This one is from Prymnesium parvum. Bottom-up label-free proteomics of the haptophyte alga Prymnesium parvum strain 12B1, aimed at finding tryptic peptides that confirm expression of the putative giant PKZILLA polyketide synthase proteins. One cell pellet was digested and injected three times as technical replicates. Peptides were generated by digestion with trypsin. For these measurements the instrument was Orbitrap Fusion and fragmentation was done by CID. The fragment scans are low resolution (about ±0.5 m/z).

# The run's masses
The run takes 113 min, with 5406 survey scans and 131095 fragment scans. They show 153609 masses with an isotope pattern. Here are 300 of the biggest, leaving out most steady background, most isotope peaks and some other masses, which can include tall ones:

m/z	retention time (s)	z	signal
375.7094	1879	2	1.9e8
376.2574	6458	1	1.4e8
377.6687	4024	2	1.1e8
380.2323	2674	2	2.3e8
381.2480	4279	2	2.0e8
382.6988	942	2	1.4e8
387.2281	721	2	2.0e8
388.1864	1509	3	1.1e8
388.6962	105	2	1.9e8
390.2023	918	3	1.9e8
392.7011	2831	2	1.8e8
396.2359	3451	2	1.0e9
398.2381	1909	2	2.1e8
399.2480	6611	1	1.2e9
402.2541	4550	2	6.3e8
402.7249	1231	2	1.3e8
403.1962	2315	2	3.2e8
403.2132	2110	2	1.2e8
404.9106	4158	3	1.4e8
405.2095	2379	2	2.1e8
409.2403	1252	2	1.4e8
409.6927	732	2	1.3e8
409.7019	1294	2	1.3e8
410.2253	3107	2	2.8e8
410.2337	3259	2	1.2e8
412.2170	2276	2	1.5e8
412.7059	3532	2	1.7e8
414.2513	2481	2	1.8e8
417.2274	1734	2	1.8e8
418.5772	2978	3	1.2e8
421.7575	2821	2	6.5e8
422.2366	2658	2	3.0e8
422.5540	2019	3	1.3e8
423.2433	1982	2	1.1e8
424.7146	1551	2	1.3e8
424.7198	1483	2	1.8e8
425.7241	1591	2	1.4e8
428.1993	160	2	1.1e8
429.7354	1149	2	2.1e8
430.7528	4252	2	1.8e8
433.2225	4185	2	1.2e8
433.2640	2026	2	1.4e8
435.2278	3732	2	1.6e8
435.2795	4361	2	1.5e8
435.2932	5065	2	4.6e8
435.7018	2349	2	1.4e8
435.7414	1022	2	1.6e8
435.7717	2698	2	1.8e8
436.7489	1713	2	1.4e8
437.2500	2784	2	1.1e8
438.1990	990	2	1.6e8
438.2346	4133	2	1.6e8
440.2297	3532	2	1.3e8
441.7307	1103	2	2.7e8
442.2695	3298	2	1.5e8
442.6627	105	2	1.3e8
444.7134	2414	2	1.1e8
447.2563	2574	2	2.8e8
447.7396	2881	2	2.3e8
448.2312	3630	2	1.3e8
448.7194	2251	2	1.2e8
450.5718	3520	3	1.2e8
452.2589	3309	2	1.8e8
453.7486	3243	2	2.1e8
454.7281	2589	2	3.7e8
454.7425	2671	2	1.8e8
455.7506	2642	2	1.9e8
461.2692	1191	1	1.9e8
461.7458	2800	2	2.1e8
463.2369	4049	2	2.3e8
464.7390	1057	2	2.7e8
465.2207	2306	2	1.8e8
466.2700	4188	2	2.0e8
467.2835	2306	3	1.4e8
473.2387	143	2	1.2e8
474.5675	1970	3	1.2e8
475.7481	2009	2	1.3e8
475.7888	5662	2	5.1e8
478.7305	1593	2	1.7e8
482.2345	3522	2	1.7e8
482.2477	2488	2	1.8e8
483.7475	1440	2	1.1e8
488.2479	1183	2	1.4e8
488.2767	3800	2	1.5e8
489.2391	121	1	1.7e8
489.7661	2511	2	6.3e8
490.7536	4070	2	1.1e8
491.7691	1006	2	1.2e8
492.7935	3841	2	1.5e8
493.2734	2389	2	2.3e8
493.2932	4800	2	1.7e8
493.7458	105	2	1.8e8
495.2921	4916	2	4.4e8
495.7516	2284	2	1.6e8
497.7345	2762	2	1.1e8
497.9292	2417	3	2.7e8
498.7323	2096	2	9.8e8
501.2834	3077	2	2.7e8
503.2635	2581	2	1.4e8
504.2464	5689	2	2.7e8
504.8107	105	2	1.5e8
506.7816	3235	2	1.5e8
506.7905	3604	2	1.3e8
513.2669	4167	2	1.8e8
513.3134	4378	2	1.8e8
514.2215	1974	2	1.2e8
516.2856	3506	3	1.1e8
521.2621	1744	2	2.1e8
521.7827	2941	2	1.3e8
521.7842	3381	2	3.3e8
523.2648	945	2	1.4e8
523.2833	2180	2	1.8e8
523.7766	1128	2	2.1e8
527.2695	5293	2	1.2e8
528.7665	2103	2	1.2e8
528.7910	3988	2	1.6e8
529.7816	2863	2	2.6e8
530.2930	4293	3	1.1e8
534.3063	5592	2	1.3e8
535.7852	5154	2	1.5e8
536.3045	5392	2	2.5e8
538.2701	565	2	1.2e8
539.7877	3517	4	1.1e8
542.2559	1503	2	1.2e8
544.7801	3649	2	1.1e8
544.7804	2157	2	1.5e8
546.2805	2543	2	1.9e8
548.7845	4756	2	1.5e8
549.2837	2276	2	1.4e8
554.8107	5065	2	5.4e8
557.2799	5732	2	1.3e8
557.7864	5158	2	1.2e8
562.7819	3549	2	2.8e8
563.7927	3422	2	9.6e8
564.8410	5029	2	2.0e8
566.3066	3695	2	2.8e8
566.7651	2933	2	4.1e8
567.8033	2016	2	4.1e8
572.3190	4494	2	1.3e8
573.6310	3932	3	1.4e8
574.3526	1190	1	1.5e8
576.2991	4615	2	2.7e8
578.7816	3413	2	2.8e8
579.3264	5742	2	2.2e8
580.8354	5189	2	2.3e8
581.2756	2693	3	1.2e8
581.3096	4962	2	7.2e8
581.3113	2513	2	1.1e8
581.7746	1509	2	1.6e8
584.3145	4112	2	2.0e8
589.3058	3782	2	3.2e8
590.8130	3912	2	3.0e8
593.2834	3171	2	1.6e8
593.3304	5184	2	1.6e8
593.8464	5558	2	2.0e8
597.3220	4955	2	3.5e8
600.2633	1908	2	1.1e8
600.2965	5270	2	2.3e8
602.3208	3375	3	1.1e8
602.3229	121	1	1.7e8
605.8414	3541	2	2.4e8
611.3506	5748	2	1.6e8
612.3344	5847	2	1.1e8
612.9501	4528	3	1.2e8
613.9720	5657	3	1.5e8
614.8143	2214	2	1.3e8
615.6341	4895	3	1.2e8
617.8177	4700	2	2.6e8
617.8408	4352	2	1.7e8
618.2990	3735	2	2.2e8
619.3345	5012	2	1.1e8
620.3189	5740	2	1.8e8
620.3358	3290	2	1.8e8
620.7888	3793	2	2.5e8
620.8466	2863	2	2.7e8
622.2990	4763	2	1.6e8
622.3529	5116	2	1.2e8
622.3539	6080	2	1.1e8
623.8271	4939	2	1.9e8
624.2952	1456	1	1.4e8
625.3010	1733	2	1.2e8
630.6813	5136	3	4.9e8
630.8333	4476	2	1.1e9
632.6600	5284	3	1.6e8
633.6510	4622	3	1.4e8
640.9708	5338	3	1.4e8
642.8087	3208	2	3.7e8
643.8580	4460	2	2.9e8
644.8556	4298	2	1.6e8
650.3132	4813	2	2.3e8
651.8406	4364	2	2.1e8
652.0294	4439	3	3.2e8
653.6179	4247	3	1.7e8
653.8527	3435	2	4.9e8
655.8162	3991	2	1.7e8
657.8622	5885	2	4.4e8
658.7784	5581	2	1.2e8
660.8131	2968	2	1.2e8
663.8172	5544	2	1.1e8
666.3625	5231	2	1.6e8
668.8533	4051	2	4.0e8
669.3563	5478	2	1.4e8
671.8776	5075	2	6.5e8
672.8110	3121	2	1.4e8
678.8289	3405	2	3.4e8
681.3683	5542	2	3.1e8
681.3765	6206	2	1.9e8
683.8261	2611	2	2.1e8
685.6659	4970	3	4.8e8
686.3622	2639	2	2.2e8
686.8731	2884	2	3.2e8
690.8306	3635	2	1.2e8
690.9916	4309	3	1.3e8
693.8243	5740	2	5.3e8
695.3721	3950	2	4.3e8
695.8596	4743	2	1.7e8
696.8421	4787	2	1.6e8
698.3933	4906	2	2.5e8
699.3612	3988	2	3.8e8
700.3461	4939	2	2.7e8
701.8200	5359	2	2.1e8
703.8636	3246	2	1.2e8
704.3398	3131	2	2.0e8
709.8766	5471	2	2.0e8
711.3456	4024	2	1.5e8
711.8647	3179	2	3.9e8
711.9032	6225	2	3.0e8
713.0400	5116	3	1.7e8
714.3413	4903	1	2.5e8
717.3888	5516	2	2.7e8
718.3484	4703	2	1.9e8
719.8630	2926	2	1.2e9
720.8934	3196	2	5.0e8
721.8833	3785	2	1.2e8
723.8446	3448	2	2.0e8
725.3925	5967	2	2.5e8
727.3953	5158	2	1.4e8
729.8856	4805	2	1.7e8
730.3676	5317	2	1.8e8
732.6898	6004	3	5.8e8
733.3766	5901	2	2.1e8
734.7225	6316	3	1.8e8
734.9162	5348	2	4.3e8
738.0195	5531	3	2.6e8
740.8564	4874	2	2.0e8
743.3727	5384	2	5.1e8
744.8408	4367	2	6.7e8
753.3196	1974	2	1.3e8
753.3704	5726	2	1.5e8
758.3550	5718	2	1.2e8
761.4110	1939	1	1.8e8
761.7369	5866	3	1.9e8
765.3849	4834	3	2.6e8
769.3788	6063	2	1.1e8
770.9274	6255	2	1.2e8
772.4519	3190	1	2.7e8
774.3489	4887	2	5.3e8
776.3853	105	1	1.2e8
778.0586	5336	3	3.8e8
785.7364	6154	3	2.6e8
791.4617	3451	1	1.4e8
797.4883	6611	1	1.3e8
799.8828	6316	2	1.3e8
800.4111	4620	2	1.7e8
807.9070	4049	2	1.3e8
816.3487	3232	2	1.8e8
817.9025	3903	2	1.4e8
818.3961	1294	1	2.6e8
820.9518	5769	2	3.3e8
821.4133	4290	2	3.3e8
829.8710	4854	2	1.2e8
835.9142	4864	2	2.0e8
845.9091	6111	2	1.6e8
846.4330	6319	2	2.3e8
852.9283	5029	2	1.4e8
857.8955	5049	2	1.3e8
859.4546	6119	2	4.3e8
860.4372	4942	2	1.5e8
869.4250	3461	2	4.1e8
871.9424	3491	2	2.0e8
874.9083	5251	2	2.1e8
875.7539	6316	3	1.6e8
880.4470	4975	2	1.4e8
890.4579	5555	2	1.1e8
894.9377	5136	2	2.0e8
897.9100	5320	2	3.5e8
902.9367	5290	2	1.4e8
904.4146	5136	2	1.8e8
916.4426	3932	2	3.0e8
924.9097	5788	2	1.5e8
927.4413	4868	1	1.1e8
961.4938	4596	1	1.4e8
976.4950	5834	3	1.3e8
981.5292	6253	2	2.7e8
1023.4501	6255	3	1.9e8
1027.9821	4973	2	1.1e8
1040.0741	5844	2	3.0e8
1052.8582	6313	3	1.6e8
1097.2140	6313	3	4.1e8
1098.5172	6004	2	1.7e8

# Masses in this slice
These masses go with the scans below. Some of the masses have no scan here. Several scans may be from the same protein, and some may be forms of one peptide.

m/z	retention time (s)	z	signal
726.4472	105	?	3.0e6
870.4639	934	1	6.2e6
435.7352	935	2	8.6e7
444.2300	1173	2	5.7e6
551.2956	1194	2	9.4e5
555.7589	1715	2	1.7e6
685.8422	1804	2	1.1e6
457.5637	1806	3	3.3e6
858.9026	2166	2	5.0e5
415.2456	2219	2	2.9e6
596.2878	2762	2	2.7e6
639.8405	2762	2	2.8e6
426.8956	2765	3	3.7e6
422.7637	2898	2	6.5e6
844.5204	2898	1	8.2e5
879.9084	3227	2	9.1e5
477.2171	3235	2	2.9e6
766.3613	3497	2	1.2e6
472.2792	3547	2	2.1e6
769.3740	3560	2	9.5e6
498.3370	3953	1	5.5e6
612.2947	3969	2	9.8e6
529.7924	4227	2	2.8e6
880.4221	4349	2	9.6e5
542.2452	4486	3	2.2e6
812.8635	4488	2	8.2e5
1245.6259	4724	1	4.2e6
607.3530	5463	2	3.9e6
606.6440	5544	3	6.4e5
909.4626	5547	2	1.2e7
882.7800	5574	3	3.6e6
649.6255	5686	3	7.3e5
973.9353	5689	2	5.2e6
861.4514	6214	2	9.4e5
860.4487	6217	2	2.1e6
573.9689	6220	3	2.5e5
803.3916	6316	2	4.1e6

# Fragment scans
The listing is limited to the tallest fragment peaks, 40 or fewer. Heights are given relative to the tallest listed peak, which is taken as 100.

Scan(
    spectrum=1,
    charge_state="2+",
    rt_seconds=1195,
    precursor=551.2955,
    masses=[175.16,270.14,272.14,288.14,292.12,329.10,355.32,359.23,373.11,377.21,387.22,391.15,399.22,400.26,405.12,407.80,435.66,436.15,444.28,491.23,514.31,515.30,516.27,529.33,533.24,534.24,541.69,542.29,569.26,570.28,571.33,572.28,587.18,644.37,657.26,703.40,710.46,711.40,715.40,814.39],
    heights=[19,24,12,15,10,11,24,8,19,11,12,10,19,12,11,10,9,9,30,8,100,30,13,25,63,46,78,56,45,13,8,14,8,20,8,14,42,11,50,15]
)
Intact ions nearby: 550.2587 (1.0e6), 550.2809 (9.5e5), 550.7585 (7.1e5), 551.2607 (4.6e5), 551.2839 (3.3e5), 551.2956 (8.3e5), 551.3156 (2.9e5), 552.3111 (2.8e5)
Assignments: y2 at 272.14; y3 at 400.26; y4 at 529.33; y5 at 644.37; y6 at 715.40; y7 at 814.39; y7²⁺ at 407.80; b3 at 288.14; b4 at 387.22; b3-H2O at 270.14; a4 at 359.23; y1 or b2 at 175.16; parent-H2O²⁺ at 542.29
Interpretation: SSLVADEKPR
Chance of being right: 0.99

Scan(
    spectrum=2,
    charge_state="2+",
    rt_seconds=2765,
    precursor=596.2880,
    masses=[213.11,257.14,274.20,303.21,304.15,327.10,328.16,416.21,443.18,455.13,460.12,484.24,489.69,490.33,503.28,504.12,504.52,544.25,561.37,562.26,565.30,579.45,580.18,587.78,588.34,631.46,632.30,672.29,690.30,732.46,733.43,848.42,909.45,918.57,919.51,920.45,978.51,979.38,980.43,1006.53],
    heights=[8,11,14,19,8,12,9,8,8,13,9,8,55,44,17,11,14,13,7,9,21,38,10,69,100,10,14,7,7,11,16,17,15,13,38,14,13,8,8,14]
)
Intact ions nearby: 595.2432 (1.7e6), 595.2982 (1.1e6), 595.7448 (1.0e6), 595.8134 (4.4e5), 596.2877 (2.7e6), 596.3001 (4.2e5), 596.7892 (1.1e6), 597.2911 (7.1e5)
Assignments: y2 at 303.21; y3 at 416.21; y5 at 631.46; y6 at 732.46; y8 at 918.57; b2 at 274.20; b5 at 561.37; b3-H2O at 327.10; b4-NH3 at 443.18; b6-NH3 at 672.29; b4 or y8²⁺ at 460.12; y4 or y9²⁺ at 503.28
Interpretation: WSADTQSIQR
Chance of being right: 0.99

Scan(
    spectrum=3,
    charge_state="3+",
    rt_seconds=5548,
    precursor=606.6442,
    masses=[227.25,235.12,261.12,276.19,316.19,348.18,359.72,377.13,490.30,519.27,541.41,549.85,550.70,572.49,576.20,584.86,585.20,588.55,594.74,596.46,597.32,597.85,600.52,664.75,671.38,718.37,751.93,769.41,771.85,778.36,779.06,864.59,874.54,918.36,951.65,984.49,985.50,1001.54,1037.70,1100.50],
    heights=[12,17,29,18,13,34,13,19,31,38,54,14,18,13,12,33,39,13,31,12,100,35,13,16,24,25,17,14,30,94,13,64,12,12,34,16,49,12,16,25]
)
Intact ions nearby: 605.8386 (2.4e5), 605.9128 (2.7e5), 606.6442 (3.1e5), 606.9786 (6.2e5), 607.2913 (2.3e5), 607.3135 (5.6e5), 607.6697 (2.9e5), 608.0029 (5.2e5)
Assignments: y2 at 276.19; y3 at 377.13; y4 at 490.30; y6 at 718.37; y6²⁺ at 359.72; y8 at 874.54; y14²⁺ at 751.93; b3 at 316.19; b5 at 576.20; b10 at 1001.54; b11 at 1100.50; b11²⁺ at 550.70; b13²⁺ at 664.75; b15²⁺ at 771.85
Interpretation: SVEPYGPDVGVIDITTR
Chance of being right: 0.99

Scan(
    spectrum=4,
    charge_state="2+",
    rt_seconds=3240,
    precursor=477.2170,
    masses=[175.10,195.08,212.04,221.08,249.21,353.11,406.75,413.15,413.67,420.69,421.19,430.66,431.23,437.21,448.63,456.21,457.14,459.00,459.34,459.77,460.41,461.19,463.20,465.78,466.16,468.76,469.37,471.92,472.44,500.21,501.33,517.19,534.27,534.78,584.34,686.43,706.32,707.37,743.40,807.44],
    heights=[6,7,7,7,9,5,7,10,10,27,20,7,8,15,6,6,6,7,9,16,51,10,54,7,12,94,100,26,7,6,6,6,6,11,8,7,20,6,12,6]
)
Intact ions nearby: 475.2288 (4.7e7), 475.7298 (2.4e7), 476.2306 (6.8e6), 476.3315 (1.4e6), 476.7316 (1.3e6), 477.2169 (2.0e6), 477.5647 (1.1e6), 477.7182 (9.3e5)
Assignments: y1 at 175.10; y3 at 437.21; y4 at 584.34; y7²⁺ at 420.69; b2 at 212.04; b5 at 517.19; b2-NH3 at 195.08; b4-NH3 at 353.11; b5-NH3 at 500.21
Interpretation: NPGTFMMR
Chance of being right: 0.99

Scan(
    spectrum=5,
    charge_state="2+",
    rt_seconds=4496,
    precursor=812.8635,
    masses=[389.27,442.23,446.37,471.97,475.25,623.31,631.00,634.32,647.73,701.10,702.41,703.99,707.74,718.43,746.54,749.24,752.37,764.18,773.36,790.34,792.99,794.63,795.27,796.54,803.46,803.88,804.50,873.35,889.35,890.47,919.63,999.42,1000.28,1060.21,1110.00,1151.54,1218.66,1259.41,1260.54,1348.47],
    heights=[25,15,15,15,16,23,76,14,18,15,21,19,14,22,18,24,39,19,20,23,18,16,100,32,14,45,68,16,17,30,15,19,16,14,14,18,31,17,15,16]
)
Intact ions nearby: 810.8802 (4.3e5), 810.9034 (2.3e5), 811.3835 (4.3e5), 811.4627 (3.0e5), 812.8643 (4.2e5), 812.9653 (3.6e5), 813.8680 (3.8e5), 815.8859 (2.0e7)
Assignments: y5 at 623.31; y6 at 752.37; y7 at 889.35; y10 at 1259.41; y11²⁺ at 703.99; b7 at 873.35; b10 at 1218.66; y3-H2O at 389.27; y8-H2O at 999.42; b6-H2O at 718.43; parent-H2O²⁺ at 803.88; y10 isotope at 1260.54
Interpretation: FAFEIQHETDEMK
Chance of being right: 0.99

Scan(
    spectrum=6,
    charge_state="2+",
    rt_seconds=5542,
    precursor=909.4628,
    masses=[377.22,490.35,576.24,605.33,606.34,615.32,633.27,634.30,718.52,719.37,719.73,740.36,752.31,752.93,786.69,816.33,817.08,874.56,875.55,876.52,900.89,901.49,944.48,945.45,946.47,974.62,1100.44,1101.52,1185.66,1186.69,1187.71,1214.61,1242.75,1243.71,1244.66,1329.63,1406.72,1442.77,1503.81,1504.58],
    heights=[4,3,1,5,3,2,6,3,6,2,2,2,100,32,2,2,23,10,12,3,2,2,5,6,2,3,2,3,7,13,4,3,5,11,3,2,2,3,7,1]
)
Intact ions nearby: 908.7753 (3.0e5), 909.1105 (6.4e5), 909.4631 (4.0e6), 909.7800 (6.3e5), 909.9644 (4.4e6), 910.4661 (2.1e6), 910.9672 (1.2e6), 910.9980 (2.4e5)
The same neutral mass as scan 3, at another charge and at about the same time. The peaks in common include that scan's y3, y4, y6, y8 and y14²⁺.
Assignments: y3 at 377.22; y4 at 490.35; y6 at 718.52; y8 at 874.56; y12 at 1242.75; y14²⁺ at 752.31; b6 at 633.27; b9 at 944.48; b6-H2O at 615.32; b6 isotope at 634.30; y6 isotope at 719.37
Interpretation: SVEPYGPDVGVIDITTR
Chance of being right: 0.99

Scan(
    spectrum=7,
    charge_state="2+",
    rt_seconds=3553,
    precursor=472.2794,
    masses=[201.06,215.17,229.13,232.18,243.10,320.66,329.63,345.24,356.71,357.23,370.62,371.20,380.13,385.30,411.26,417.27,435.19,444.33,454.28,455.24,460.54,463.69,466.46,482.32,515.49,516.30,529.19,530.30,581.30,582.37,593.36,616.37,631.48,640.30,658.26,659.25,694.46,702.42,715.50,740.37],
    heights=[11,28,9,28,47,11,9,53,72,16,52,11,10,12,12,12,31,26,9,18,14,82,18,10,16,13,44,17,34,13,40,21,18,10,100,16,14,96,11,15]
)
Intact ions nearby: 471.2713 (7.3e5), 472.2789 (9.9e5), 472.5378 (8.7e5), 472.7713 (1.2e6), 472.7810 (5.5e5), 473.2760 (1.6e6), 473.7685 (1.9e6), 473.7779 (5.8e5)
Assignments: y2 at 232.18; y3 at 345.24; y4 at 444.33; y5 at 515.49; y6 at 616.37; y7 at 715.50; b2 at 229.13; y2-NH3 at 215.17; b4-H2O at 411.26; b5-H2O at 482.32; b7-H2O at 694.46; a2 at 201.06; parent-H2O²⁺ at 463.69
Interpretation: EVVTAVLGR
Chance of being right: 0.99

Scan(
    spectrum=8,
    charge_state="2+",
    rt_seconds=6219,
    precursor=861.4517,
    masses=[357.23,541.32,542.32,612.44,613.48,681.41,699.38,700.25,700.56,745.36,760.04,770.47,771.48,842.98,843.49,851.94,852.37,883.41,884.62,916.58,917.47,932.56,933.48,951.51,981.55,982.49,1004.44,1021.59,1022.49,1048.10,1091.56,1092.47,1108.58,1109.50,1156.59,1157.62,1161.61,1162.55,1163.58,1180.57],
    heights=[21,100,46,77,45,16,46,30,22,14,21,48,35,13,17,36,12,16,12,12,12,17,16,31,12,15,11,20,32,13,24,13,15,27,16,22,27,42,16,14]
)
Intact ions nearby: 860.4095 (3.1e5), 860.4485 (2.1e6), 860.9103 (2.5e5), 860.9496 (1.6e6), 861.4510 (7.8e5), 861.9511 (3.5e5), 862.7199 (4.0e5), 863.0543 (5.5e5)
Assignments: y3 at 357.23; y5 at 541.32; y6 at 612.44; y7 at 699.38; y8 at 770.47; y9 at 883.41; y11 at 1156.59; b9 at 1021.59; b10 at 1108.58; y7-H2O at 681.41; b11-H2O at 1161.61; y5 isotope at 542.32
Interpretation: ASYELC(cam)LLASAPSPLK as its M+2 isotope
Chance of being right: 0.99

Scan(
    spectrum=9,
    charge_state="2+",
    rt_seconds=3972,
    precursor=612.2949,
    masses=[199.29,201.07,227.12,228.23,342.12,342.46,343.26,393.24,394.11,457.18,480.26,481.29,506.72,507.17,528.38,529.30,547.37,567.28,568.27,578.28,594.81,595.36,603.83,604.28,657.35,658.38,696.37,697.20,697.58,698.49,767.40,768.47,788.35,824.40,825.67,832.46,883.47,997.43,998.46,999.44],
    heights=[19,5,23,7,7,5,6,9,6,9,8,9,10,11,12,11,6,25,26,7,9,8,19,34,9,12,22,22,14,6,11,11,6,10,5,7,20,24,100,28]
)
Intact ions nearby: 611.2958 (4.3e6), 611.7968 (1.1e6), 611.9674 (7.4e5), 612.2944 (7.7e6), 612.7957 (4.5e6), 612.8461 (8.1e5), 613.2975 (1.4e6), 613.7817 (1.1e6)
Assignments: y3 at 393.24; y4 at 480.26; y5 at 567.28; y6 at 696.37; y7 at 767.40; y9 at 997.43; b2 at 227.12; b3 at 342.12; b4 at 457.18; b5 at 528.38; b6 at 657.35; a2 at 199.29; parent-NH3²⁺ at 604.28
Interpretation: LLDDAESSFAR
Chance of being right: 0.99

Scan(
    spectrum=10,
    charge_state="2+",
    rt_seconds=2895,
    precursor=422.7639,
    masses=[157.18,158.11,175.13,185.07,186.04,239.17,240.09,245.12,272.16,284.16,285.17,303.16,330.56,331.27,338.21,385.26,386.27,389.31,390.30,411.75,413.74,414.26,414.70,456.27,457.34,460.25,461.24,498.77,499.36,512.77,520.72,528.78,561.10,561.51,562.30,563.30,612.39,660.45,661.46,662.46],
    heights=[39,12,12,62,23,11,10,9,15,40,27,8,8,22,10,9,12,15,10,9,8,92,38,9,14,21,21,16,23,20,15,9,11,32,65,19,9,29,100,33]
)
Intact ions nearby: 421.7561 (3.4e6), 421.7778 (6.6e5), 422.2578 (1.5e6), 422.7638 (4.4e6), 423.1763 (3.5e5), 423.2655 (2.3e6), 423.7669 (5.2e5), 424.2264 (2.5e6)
Assignments: y1 at 175.13; y3 at 389.31; y4 at 460.25; y5 at 561.51; y6 at 660.45; b2 at 185.07; b3 at 284.16; b4 at 385.26; b5 at 456.27; a2 at 157.18; parent-H2O²⁺ at 414.26
Interpretation: ALVTATLR
Chance of being right: 0.99

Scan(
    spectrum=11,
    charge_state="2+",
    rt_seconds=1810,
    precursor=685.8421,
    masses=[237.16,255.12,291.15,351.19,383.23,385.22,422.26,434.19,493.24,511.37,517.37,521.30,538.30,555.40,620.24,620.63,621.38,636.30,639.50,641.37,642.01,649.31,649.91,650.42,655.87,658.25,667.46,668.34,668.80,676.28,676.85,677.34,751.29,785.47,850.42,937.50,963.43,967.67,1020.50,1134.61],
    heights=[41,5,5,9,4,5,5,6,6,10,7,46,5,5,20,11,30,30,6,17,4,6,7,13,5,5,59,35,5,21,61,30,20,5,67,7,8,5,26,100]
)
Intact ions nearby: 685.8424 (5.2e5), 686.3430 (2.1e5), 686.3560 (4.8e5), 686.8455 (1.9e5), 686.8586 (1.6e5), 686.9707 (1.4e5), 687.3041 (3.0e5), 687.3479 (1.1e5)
Assignments: y3 at 434.19; y5 at 650.42; y6 at 751.29; y7 at 850.42; y8 at 963.43; y9 at 1020.50; y10 at 1134.61; y11²⁺ at 636.30; b2 at 237.16; b3 at 351.19; b5 at 521.30; b6 at 620.24; b9 at 937.50; a5 at 493.24; parent-H2O²⁺ at 676.85
Interpretation: VHNGIVTSEQMR
Chance of being right: 0.99

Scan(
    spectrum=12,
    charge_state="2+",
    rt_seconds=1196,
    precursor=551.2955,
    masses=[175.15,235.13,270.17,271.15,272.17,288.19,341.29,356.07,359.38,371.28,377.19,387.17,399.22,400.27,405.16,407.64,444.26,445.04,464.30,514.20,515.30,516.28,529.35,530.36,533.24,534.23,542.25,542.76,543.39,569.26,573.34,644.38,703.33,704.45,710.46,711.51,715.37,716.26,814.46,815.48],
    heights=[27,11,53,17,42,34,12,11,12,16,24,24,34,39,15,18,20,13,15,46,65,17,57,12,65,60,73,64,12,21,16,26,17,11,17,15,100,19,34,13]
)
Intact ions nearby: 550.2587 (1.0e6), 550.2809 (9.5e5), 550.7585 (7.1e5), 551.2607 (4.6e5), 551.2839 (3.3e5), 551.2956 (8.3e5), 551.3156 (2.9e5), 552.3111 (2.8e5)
Same precursor as scan 1 and at about the same time. Recurring here: scan 1's b3, b4, y2, y3, y4, y5, y6 and y7.
Assignments: y2 at 272.17; y3 at 400.27; y4 at 529.35; y5 at 644.38; y6 at 715.37; y7 at 814.46; b3 at 288.19; b4 at 387.17; b6 at 573.34; b3-H2O at 270.17; y1 or b2 at 175.15; y8²⁺ or b9²⁺ at 464.30; parent-H2O²⁺ at 542.25; y4 isotope at 530.36; y6 isotope at 716.26; y7 isotope at 815.48
Interpretation: SSLVADEKPR
Chance of being right: 0.99

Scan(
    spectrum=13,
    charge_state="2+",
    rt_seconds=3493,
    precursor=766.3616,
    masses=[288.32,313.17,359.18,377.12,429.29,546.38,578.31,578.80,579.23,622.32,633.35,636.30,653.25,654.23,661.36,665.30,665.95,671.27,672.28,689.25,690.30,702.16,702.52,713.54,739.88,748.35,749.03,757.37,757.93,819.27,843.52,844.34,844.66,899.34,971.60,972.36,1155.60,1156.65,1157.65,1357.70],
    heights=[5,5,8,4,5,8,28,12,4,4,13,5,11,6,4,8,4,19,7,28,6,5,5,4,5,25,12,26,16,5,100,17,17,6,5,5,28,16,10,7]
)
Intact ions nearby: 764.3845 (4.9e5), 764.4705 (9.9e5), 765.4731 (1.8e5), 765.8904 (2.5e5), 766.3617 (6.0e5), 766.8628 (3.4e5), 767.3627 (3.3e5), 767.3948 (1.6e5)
Assignments: y2 at 288.32; y4 at 546.38; y5 at 633.35; y7 at 843.52; y8 at 971.60; y10 at 1155.60; y10²⁺ at 578.31; y11²⁺ at 622.32; y12²⁺ at 665.30; b4 at 377.12; b7 at 689.25; b9 at 899.34; b13 at 1357.70; b4-H2O at 359.18; b7-H2O at 671.27; a7 at 661.36; parent-H2O²⁺ at 757.37; b7 isotope at 690.30; y7 isotope at 844.34; y10 isotope at 1156.65
Interpretation: SDSSPSQPLSEELR
Chance of being right: 0.99

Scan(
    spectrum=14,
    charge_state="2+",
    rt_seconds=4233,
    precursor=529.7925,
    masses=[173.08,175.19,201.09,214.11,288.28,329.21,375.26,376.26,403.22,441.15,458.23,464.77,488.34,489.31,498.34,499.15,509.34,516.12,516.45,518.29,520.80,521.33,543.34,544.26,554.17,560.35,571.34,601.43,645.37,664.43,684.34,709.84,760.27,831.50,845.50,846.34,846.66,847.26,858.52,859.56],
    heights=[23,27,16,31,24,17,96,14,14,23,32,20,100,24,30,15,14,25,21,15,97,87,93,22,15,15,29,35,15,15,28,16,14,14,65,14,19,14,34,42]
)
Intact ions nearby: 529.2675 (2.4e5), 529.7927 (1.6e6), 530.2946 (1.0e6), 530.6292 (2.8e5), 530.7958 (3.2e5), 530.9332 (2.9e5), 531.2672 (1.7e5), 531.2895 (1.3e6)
Assignments: y1 at 175.19; y2 at 288.28; y3 at 375.26; y4 at 488.34; y5 at 601.43; y7 at 845.50; b2 at 214.11; b3 at 329.21; b4 at 458.23; b5 at 571.34; b6 at 684.34; b4-NH3 at 441.15; parent-H2O²⁺ at 520.80; y3 isotope at 376.26; y4 isotope at 489.31; y7 isotope at 846.34
Interpretation: VNDEILSIR
Chance of being right: 0.99

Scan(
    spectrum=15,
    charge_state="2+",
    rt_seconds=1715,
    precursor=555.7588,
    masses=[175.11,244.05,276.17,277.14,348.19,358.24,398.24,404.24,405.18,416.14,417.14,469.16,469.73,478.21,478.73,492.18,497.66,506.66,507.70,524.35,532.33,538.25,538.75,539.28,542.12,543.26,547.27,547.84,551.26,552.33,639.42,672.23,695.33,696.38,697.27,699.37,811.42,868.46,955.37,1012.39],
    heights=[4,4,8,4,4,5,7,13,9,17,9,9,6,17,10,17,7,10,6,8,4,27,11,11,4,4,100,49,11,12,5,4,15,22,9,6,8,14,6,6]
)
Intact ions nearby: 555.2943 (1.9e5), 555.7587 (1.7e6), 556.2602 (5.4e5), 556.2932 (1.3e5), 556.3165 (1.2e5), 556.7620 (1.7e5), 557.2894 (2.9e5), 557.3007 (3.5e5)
Assignments: y1 at 175.11; y2 at 276.17; y4 at 404.24; y5 at 551.26; y7 at 695.33; y7²⁺ at 348.19; y10²⁺ at 478.21; b3 at 244.05; b5 at 416.14; b5-H2O at 398.24; b7-H2O at 542.12
Interpretation: VGSGDGSFGATR
Chance of being right: 0.99

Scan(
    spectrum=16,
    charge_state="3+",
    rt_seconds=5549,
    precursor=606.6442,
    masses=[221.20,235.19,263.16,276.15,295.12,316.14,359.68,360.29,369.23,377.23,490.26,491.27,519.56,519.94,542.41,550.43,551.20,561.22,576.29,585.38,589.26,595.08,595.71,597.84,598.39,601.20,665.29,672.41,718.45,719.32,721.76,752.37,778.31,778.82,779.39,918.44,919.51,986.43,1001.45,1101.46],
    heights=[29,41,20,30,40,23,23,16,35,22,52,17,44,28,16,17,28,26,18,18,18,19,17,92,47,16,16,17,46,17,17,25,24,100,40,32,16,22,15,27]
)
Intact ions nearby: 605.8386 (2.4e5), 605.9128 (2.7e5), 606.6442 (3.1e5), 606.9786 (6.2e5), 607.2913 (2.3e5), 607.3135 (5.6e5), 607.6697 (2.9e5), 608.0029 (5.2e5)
Same precursor as scan 3 and at about the same time. Recurring here: scan 3's b5, b10, y2, y3, y4, y6, y6²⁺ and y14²⁺.
Assignments: y2 at 276.15; y3 at 377.23; y4 at 490.26; y6 at 718.45; y6²⁺ at 359.68; y14²⁺ at 752.37; b3 at 316.14; b5 at 576.29; b10 at 1001.45; b11²⁺ at 551.20; b13²⁺ at 665.29; b14²⁺ at 721.76; b12-H2O²⁺ at 598.39; y4 isotope at 491.27; y6 isotope at 719.32
Interpretation: SVEPYGPDVGVIDITTR
Chance of being right: 0.90

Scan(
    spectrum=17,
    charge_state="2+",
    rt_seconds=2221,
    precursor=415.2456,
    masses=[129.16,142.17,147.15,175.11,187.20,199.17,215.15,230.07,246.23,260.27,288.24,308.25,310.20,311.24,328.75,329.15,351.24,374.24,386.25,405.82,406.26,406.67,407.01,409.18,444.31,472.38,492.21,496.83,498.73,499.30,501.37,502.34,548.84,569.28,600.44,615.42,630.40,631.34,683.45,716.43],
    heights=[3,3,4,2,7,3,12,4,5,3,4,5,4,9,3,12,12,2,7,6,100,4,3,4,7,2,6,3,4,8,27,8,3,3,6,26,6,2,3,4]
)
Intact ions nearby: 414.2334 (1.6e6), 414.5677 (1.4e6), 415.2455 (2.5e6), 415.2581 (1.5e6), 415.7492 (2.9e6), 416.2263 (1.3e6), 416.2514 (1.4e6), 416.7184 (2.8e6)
Assignments: y1 at 175.11; y2 at 288.24; y4 at 444.31; y5 at 501.37; y6 at 600.44; y7²⁺ at 351.24; b2 at 129.16; b3 at 230.07; b4 at 329.15; b5 at 386.25; y7-H2O at 683.45; b4-H2O at 311.24; parent-H2O²⁺ at 406.26; y5 isotope at 502.34
Interpretation: GATVGGVLR
Chance of being right: 0.99

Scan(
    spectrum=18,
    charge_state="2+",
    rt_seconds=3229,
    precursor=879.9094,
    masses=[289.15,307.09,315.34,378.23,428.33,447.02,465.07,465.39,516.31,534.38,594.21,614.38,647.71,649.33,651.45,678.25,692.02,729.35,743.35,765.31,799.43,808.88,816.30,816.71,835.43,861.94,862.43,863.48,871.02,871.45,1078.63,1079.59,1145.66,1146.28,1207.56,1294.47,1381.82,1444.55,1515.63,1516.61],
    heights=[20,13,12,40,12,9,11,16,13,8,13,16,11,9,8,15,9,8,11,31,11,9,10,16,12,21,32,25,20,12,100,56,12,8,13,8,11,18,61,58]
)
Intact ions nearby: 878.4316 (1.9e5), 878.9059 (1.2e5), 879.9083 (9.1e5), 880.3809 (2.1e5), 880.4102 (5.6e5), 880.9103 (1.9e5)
Assignments: y3 at 315.34; y4 at 428.33; y6 at 614.38; y7 at 743.35; y10 at 1078.63; y11 at 1207.56; y12 at 1294.47; y12²⁺ at 647.71; y13 at 1381.82; y15²⁺ at 808.88; b2 at 307.09; b3 at 378.23; b4 at 465.39; b10 at 1145.66; b13 at 1444.55; b14 at 1515.63; y15-H2O²⁺ at 799.43; b2-H2O at 289.15; b5-H2O at 534.38; parent-H2O²⁺ at 871.02; y10 isotope at 1079.59; b14 isotope at 1516.61
Interpretation: (ac)-TYASSEPTHEGELAPK
Chance of being right: 0.99

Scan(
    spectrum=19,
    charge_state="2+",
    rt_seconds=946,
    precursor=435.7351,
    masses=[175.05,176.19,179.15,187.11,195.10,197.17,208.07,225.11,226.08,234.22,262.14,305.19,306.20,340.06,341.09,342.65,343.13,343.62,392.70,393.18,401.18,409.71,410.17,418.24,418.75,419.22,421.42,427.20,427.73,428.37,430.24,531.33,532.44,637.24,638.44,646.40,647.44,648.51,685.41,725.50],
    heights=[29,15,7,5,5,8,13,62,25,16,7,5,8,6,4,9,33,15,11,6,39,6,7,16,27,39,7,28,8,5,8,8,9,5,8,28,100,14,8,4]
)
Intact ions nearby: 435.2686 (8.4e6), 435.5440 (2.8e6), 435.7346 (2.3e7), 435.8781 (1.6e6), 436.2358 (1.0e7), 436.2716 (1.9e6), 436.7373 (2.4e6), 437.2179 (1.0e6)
Assignments: y2 at 234.22; y3 at 305.19; y4 at 418.24; y5 at 531.33; y6 at 646.40; y7²⁺ at 392.70; b2 at 225.11; b3 at 340.06; b6 at 637.24; b2-NH3 at 208.07; a2 at 197.17
Interpretation: SHDLLASK
Chance of being right: 0.99

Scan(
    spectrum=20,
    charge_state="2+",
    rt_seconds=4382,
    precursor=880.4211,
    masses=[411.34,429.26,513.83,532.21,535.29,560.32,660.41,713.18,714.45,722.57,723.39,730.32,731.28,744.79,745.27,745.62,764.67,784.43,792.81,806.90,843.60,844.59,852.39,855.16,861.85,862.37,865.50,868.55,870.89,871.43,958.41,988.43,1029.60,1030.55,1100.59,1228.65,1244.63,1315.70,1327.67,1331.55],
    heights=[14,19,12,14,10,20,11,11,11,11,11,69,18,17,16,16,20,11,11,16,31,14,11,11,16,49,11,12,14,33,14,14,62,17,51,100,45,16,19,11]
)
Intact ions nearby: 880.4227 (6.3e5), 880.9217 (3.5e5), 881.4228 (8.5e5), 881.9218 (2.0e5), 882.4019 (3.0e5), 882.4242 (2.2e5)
Assignments: y5 at 429.26; y6 at 560.32; y8 at 730.32; y9 at 843.60; y10 at 958.41; y11 at 1029.60; y12 at 1100.59; y13 at 1228.65; y14 at 1327.67; b5 at 532.21; b6 at 660.41; b7 at 731.28; b13 at 1331.55; y5-H2O at 411.34; b7-NH3 at 714.45; b8-H2O at 784.43; parent-H2O²⁺ at 871.43; y9 isotope at 844.59
Interpretation: SC(cam)GQVQAADIGLMGGPAK
Chance of being right: 0.99

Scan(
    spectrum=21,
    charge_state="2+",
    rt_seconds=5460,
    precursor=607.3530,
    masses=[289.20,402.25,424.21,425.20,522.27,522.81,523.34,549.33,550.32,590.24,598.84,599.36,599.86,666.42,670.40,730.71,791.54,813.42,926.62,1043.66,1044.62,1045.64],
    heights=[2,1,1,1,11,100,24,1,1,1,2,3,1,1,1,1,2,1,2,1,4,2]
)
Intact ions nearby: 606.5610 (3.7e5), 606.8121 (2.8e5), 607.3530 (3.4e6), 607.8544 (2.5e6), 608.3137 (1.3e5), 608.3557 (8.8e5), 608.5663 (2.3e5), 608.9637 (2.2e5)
Assignments: y3 at 289.20; y4 at 402.25; y5 at 549.33; y10²⁺ at 522.27
Interpretation: AVPGVQIFIGGR
Chance of being right: 0.90

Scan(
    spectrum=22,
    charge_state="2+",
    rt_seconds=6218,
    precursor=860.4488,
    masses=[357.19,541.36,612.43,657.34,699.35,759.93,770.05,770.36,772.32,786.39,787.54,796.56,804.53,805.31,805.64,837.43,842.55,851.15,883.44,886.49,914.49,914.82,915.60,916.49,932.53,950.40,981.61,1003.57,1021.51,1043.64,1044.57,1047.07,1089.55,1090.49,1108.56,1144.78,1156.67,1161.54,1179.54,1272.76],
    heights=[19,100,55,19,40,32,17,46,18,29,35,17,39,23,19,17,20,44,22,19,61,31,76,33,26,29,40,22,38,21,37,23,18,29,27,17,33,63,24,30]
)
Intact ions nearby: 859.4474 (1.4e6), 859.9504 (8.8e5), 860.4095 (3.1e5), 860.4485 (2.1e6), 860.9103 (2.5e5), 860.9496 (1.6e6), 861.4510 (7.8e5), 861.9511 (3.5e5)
Assignments: y3 at 357.19; y5 at 541.36; y6 at 612.43; y7 at 699.35; y8 at 770.36; y9 at 883.44; y11 at 1156.67; b7 at 837.43; b8 at 950.40; b9 at 1021.51; b10 at 1108.56; b11 at 1179.54; b8-H2O at 932.53; b9-H2O at 1003.57; b10-H2O at 1090.49; b11-H2O at 1161.54; parent-H2O²⁺ at 851.15
Interpretation: ASYELC(cam)LLASAPSPLK
Chance of being right: 0.90

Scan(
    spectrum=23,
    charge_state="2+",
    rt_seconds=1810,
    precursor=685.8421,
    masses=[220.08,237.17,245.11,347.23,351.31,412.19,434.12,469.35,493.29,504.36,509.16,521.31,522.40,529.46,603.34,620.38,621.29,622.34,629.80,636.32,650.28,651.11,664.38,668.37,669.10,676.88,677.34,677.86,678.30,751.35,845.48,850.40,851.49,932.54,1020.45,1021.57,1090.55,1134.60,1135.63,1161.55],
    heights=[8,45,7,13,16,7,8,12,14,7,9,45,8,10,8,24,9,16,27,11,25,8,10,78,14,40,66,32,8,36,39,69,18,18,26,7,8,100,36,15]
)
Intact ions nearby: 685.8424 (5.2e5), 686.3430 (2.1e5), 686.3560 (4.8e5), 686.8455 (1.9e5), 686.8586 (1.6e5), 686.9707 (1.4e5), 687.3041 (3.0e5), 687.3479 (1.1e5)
Same precursor as scan 11 and at about the same time. The peaks in common include that scan's b6, y3, y5, y6, y7, y9, y10 and y11²⁺.
Assignments: y3 at 434.12; y5 at 650.28; y6 at 751.35; y7 at 850.40; y9 at 1020.45; y10 at 1134.60; y11²⁺ at 636.32; b2 at 237.17; b3 at 351.31; b5 at 521.31; b6 at 620.38; b9²⁺ at 469.35; b2-NH3 at 220.08; b5-NH3 at 504.36; b6-NH3 at 603.34; a5 at 493.29; parent-H2O²⁺ at 677.34; b5 isotope at 522.40; b6 isotope at 621.29; y5 isotope at 651.11; y7 isotope at 851.49; y9 isotope at 1021.57; y10 isotope at 1135.63
Interpretation: VHNGIVTSEQMR
Chance of being right: 0.99

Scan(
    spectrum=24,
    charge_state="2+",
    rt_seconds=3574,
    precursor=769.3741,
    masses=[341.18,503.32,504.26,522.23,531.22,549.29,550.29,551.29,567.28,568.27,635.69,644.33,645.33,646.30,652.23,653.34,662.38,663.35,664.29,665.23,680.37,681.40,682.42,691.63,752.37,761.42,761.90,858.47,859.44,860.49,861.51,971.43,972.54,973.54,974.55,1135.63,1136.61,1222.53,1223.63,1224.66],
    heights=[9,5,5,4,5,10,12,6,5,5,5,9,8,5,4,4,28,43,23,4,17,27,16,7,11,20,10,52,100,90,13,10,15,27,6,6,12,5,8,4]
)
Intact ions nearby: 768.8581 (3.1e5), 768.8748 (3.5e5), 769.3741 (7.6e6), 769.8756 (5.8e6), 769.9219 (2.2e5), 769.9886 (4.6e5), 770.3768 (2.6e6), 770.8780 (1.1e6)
Assignments: y4 at 503.32; y6 at 761.42; y7 at 858.47; y8 at 971.43; b6 at 567.28; b7 at 680.37; b11 at 1136.61; y12-H2O²⁺ at 681.40; b6-H2O at 549.29; b6-NH3 at 550.29; b7-H2O at 662.38
Interpretation: ASGTSYLPEETVQR
Chance of being right: 0.90

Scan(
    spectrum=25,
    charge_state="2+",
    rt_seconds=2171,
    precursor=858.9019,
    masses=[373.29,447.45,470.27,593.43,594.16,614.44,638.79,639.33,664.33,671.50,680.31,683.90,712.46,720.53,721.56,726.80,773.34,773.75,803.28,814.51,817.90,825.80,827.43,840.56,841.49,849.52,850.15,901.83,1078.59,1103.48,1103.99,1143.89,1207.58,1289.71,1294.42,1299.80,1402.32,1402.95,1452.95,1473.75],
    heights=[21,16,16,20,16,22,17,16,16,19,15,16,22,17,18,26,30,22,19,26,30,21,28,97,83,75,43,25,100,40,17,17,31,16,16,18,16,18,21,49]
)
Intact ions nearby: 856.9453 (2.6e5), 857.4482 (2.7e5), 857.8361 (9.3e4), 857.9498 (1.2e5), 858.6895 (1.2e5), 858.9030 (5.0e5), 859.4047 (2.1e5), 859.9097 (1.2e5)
Against scan 18, this peptide measures about 42.02 Da lighter. The peaks in common include that scan's y6, y10 and y11. Shifted by that mass: scan 18's b10 to 1103.48, b14 to 1473.75.
Assignments: y6 at 614.44; y10 at 1078.59; y11 at 1207.58; y14 at 1452.95; b6 at 639.33; b10 at 1103.48; b12 at 1289.71; b14 at 1473.75; parent-H2O²⁺ at 849.52
Interpretation: TYASSEPTHEGELAPK
Chance of being right: 0.99

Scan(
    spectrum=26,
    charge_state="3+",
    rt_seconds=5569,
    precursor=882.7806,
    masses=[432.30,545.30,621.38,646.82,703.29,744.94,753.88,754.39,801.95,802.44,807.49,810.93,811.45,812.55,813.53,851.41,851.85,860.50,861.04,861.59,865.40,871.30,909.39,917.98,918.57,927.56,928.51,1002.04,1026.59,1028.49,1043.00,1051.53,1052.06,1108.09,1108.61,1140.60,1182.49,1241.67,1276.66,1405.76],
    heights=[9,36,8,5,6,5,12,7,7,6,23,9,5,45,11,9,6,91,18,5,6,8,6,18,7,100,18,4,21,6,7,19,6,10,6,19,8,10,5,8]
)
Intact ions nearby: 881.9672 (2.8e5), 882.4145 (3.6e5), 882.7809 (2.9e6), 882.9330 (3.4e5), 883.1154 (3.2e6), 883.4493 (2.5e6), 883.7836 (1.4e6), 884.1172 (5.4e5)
Assignments: y3 at 432.30; y4 at 545.30; y7 at 812.55; y8 at 927.56; y9 at 1026.59; y10 at 1140.60; y11 at 1241.67; y11²⁺ at 621.38; y22²⁺ at 1182.49; b13²⁺ at 646.82; b14 at 1405.76; b14²⁺ at 703.29; b15²⁺ at 753.88; b16²⁺ at 810.93; b17²⁺ at 860.50; b18²⁺ at 917.98; b20²⁺ at 1002.04; b21²⁺ at 1051.53; b22²⁺ at 1108.09; b15-H2O²⁺ at 744.94; b16-H2O²⁺ at 801.95; b17-H2O²⁺ at 851.41; b8 or y15²⁺ at 807.49; y7 isotope at 813.53; y8 isotope at 928.51
Interpretation: AVLSAHDLPEDSGLTNVDPAVLQER
Chance of being right: 0.90

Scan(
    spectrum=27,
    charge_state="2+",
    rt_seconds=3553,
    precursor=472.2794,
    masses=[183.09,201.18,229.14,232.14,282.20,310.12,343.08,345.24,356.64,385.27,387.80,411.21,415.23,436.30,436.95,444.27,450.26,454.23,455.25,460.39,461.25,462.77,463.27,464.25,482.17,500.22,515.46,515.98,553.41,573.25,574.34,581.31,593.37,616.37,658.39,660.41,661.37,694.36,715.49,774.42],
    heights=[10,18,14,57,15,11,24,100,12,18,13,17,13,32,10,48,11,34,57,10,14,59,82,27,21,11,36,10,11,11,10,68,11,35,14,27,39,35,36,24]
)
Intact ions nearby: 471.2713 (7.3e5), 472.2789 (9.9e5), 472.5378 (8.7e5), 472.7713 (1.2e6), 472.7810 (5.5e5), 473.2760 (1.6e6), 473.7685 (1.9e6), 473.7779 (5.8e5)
The same precursor as scan 7 and at about the same time. Shared peaks include scan 7's b2, y2, y3, y4, y5, y6 and y7.
Assignments: y2 at 232.14; y3 at 345.24; y4 at 444.27; y5 at 515.46; y6 at 616.37; y7 at 715.49; b2 at 229.14; b5 at 500.22; b3-H2O at 310.12; b4-H2O at 411.21; b5-H2O at 482.17; b6-H2O at 581.31; a2 at 201.18; parent-H2O²⁺ at 463.27
Interpretation: EVVTAVLGR
Chance of being right: 0.99

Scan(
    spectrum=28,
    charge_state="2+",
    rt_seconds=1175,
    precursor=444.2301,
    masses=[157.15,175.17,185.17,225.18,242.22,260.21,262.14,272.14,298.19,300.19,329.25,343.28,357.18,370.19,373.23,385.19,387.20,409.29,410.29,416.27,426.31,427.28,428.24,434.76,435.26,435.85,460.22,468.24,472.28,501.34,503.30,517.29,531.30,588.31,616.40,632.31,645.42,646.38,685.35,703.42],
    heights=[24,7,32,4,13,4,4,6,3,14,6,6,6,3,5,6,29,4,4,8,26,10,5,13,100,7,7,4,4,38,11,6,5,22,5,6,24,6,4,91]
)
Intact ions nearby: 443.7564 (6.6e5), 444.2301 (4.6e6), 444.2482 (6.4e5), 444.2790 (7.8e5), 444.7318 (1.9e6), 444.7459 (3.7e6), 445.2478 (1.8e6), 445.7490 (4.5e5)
Assignments: y1 at 175.17; y2 at 262.14; y5 at 501.34; y6 at 588.31; y7 at 703.42; b2 at 185.17; b3 at 300.19; b4 at 387.20; y5-H2O²⁺ at 242.22; a3 at 272.14; a2 or y1-H2O at 157.15; parent-H2O²⁺ at 435.26
Interpretation: ALDSPAASR
Chance of being right: 0.98

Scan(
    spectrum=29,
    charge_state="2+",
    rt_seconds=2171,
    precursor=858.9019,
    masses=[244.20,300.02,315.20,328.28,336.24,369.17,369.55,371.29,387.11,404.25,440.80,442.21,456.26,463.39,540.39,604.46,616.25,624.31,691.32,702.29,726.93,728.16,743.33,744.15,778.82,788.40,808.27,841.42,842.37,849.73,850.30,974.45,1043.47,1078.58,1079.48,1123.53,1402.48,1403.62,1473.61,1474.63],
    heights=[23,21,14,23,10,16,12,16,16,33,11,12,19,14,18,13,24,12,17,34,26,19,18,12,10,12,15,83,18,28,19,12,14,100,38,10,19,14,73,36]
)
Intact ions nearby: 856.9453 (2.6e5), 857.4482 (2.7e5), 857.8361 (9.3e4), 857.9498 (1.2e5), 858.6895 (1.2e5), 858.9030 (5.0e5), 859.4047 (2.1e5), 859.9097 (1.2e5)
Against scan 18, this peptide measures about 42.02 Da lighter. Shared peaks include scan 18's y3, y7 and y10. Shifted by that mass: that scan's b3 to 336.24, b13 to 1402.48, b14 to 1473.61.
Assignments: y2 at 244.20; y3 at 315.20; y7 at 743.33; y8²⁺ at 440.80; y10 at 1078.58; y11²⁺ at 604.46; y13²⁺ at 691.32; y14²⁺ at 726.93; y15²⁺ at 808.27; b3 at 336.24; b9 at 974.45; b13 at 1402.48; b13²⁺ at 702.29; b14 at 1473.61; parent-H2O²⁺ at 849.73; y10 isotope at 1079.48; b13 isotope at 1403.62; b14 isotope at 1474.63
Interpretation: TYASSEPTHEGELAPK
Chance of being right: 0.99

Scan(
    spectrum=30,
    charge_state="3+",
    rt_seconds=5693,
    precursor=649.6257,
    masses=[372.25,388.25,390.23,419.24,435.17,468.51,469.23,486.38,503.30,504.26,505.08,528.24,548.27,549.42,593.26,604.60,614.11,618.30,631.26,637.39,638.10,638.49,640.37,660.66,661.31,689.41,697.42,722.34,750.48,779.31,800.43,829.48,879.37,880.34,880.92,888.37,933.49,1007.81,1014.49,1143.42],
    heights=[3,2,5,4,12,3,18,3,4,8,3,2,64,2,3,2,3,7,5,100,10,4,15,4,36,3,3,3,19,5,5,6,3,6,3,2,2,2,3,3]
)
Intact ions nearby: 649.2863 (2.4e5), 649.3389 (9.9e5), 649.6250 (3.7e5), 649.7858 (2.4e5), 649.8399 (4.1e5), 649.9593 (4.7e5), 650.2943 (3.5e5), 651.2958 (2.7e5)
Assignments: y3 at 390.23; y4 at 503.30; y5 at 618.30; y6 at 689.41; y8 at 933.49; y11²⁺ at 638.10; b7 at 800.43; b9 at 1014.49; b10 at 1143.42; y3-H2O at 372.25; b5-NH3 at 469.23
Interpretation: AGELDWQDVEDADLNTR
Chance of being right: 0.90

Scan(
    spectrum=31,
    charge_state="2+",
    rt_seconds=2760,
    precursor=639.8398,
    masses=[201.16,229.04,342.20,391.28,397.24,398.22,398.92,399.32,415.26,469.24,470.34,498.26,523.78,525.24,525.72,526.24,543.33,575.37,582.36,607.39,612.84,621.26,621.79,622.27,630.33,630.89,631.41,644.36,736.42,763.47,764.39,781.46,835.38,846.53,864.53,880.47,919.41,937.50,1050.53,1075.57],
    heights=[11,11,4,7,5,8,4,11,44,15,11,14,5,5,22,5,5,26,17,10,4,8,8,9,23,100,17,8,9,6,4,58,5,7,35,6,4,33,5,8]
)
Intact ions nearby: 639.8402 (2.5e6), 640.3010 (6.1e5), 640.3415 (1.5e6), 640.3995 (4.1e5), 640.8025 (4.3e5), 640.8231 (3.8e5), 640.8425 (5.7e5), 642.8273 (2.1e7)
Assignments: y4 at 415.26; y5 at 543.33; y6 at 644.36; y7 at 781.46; y7²⁺ at 391.28; y8 at 880.47; y9 at 937.50; y9²⁺ at 469.24; y10 at 1050.53; y10²⁺ at 525.72; y11²⁺ at 582.36; b2 at 229.04; b3 at 342.20; b4 at 399.32; b5 at 498.26; b7 at 736.42; b8 at 864.53; b10 at 1075.57; y4-H2O at 397.24; y4-NH3 at 398.22; y5-H2O at 525.24; y5-NH3 at 526.24; y7-H2O at 763.47; y9-H2O at 919.41; b8-H2O at 846.53; a2 at 201.16; a6 at 607.39; parent-H2O²⁺ at 630.89
Interpretation: DLLGVHTQPNGK
Chance of being right: 0.99

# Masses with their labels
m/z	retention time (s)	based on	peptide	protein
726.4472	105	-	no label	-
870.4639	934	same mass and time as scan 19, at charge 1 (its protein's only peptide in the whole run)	SHDLLASK	Helix-hairpin-helix DNA-binding motif class 1 domain-containing protein (A0AB34IF44) (rests on one peptide)
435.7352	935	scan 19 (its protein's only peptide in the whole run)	SHDLLASK	Helix-hairpin-helix DNA-binding motif class 1 domain-containing protein (A0AB34IF44) (rests on one peptide)
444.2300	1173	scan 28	ALDSPAASR	Phospholipase B-like (A0AB34J7W7)
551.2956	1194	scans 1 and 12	SSLVADEKPR	PX domain-containing protein (A0AB34K718)
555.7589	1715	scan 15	VGSGDGSFGATR	Phospholipase B-like (A0AB34JFR3)
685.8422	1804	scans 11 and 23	VHNGIVTSEQMR	Ferredoxin--nitrite reductase, chloroplastic (A0AB34IXA9)
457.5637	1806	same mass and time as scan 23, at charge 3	VHNGIVTSEQMR	Ferredoxin--nitrite reductase, chloroplastic (A0AB34IXA9)
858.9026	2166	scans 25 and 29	TYASSEPTHEGELAPK	PX domain-containing protein (A0AB34K718)
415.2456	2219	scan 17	GATVGGVLR	Uncharacterized protein (A0AB34JQB2)
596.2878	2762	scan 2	WSADTQSIQR	PX domain-containing protein (A0AB34K718)
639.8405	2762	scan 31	DLLGVHTQPNGK	Ferredoxin--nitrite reductase, chloroplastic (A0AB34IXA9)
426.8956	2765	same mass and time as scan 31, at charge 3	DLLGVHTQPNGK	Ferredoxin--nitrite reductase, chloroplastic (A0AB34IXA9)
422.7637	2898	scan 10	ALVTATLR	Ferredoxin--nitrite reductase, chloroplastic (A0AB34IXA9)
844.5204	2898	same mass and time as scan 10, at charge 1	ALVTATLR	Ferredoxin--nitrite reductase, chloroplastic (A0AB34IXA9)
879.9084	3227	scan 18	(ac)-TYASSEPTHEGELAPK	PX domain-containing protein (A0AB34K718)
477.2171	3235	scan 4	NPGTFMMR	Ferredoxin--nitrite reductase, chloroplastic (A0AB34IXA9)
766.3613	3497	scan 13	SDSSPSQPLSEELR	Uncharacterized protein (A0AB34JQB2)
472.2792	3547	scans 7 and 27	EVVTAVLGR	Phospholipase B-like (A0AB34JFR3)
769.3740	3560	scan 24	ASGTSYLPEETVQR	Ferredoxin--nitrite reductase, chloroplastic (A0AB34IXA9)
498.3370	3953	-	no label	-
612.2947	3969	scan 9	LLDDAESSFAR	Ferredoxin--nitrite reductase, chloroplastic (A0AB34IXA9)
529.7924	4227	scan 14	VNDEILSIR	Phospholipase B-like (A0AB34JFR3)
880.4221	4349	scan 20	SC(cam)GQVQAADIGLMGGPAK	Ferredoxin--nitrite reductase, chloroplastic (A0AB34IXA9)
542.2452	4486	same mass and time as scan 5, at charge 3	FAFEIQHETDEMK	Phospholipase B-like (A0AB34J7W7)
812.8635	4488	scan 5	FAFEIQHETDEMK	Phospholipase B-like (A0AB34J7W7)
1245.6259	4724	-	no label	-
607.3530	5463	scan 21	AVPGVQIFIGGR	Ferredoxin--nitrite reductase, chloroplastic (A0AB34IXA9)
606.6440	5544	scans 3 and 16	SVEPYGPDVGVIDITTR	Ferredoxin--nitrite reductase, chloroplastic (A0AB34IXA9)
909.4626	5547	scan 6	SVEPYGPDVGVIDITTR	Ferredoxin--nitrite reductase, chloroplastic (A0AB34IXA9)
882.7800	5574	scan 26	AVLSAHDLPEDSGLTNVDPAVLQER	Uncharacterized protein (A0AB34JQB2)
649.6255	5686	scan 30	AGELDWQDVEDADLNTR	Ferredoxin--nitrite reductase, chloroplastic (A0AB34IXA9)
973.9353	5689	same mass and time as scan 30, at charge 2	AGELDWQDVEDADLNTR	Ferredoxin--nitrite reductase, chloroplastic (A0AB34IXA9)
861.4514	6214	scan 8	ASYELC(cam)LLASAPSPLK as its M+2 isotope	Phospholipase B-like (A0AB34J7W7)
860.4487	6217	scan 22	ASYELC(cam)LLASAPSPLK	Phospholipase B-like (A0AB34J7W7)
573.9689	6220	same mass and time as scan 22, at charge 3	ASYELC(cam)LLASAPSPLK	Phospholipase B-like (A0AB34J7W7)
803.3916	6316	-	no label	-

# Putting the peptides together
- Scans 1, 2, 12, 18, 25 and 29: 3 peptides of PX domain-containing protein (AB1Y20_000838, A0AB34K718). These scans cover residues 2-17, 43-52 and 122-131 of its 293 residues.
- Scans 3, 4, 6, 9, 10, 11, 16, 20, 21, 23, 24, 30 and 31: 10 peptides of Ferredoxin--nitrite reductase, chloroplastic (AB1Y20_004709, A0AB34IXA9). These scans cover residues 44-54, 62-75, 107-123, 136-143, 146-157, 162-178, 330-337, 395-406, 529-546 and 557-568 of its 608 residues.
- Scans 5, 8, 22 and 28: 3 peptides of Phospholipase B-like (AB1Y20_003905, A0AB34J7W7). These scans cover residues 166-174, 526-538 and 558-573 of its 592 residues.
- Scans 7, 14, 15 and 27: 3 peptides of Phospholipase B-like (AB1Y20_021928, A0AB34JFR3). These scans cover residues 351-362, 435-443 and 492-500 of its 576 residues.
- Scans 13, 17 and 26: 3 peptides of Uncharacterized protein (AB1Y20_017753, A0AB34JQB2). These scans cover residues 34-72 and 84-92 of its 449 residues.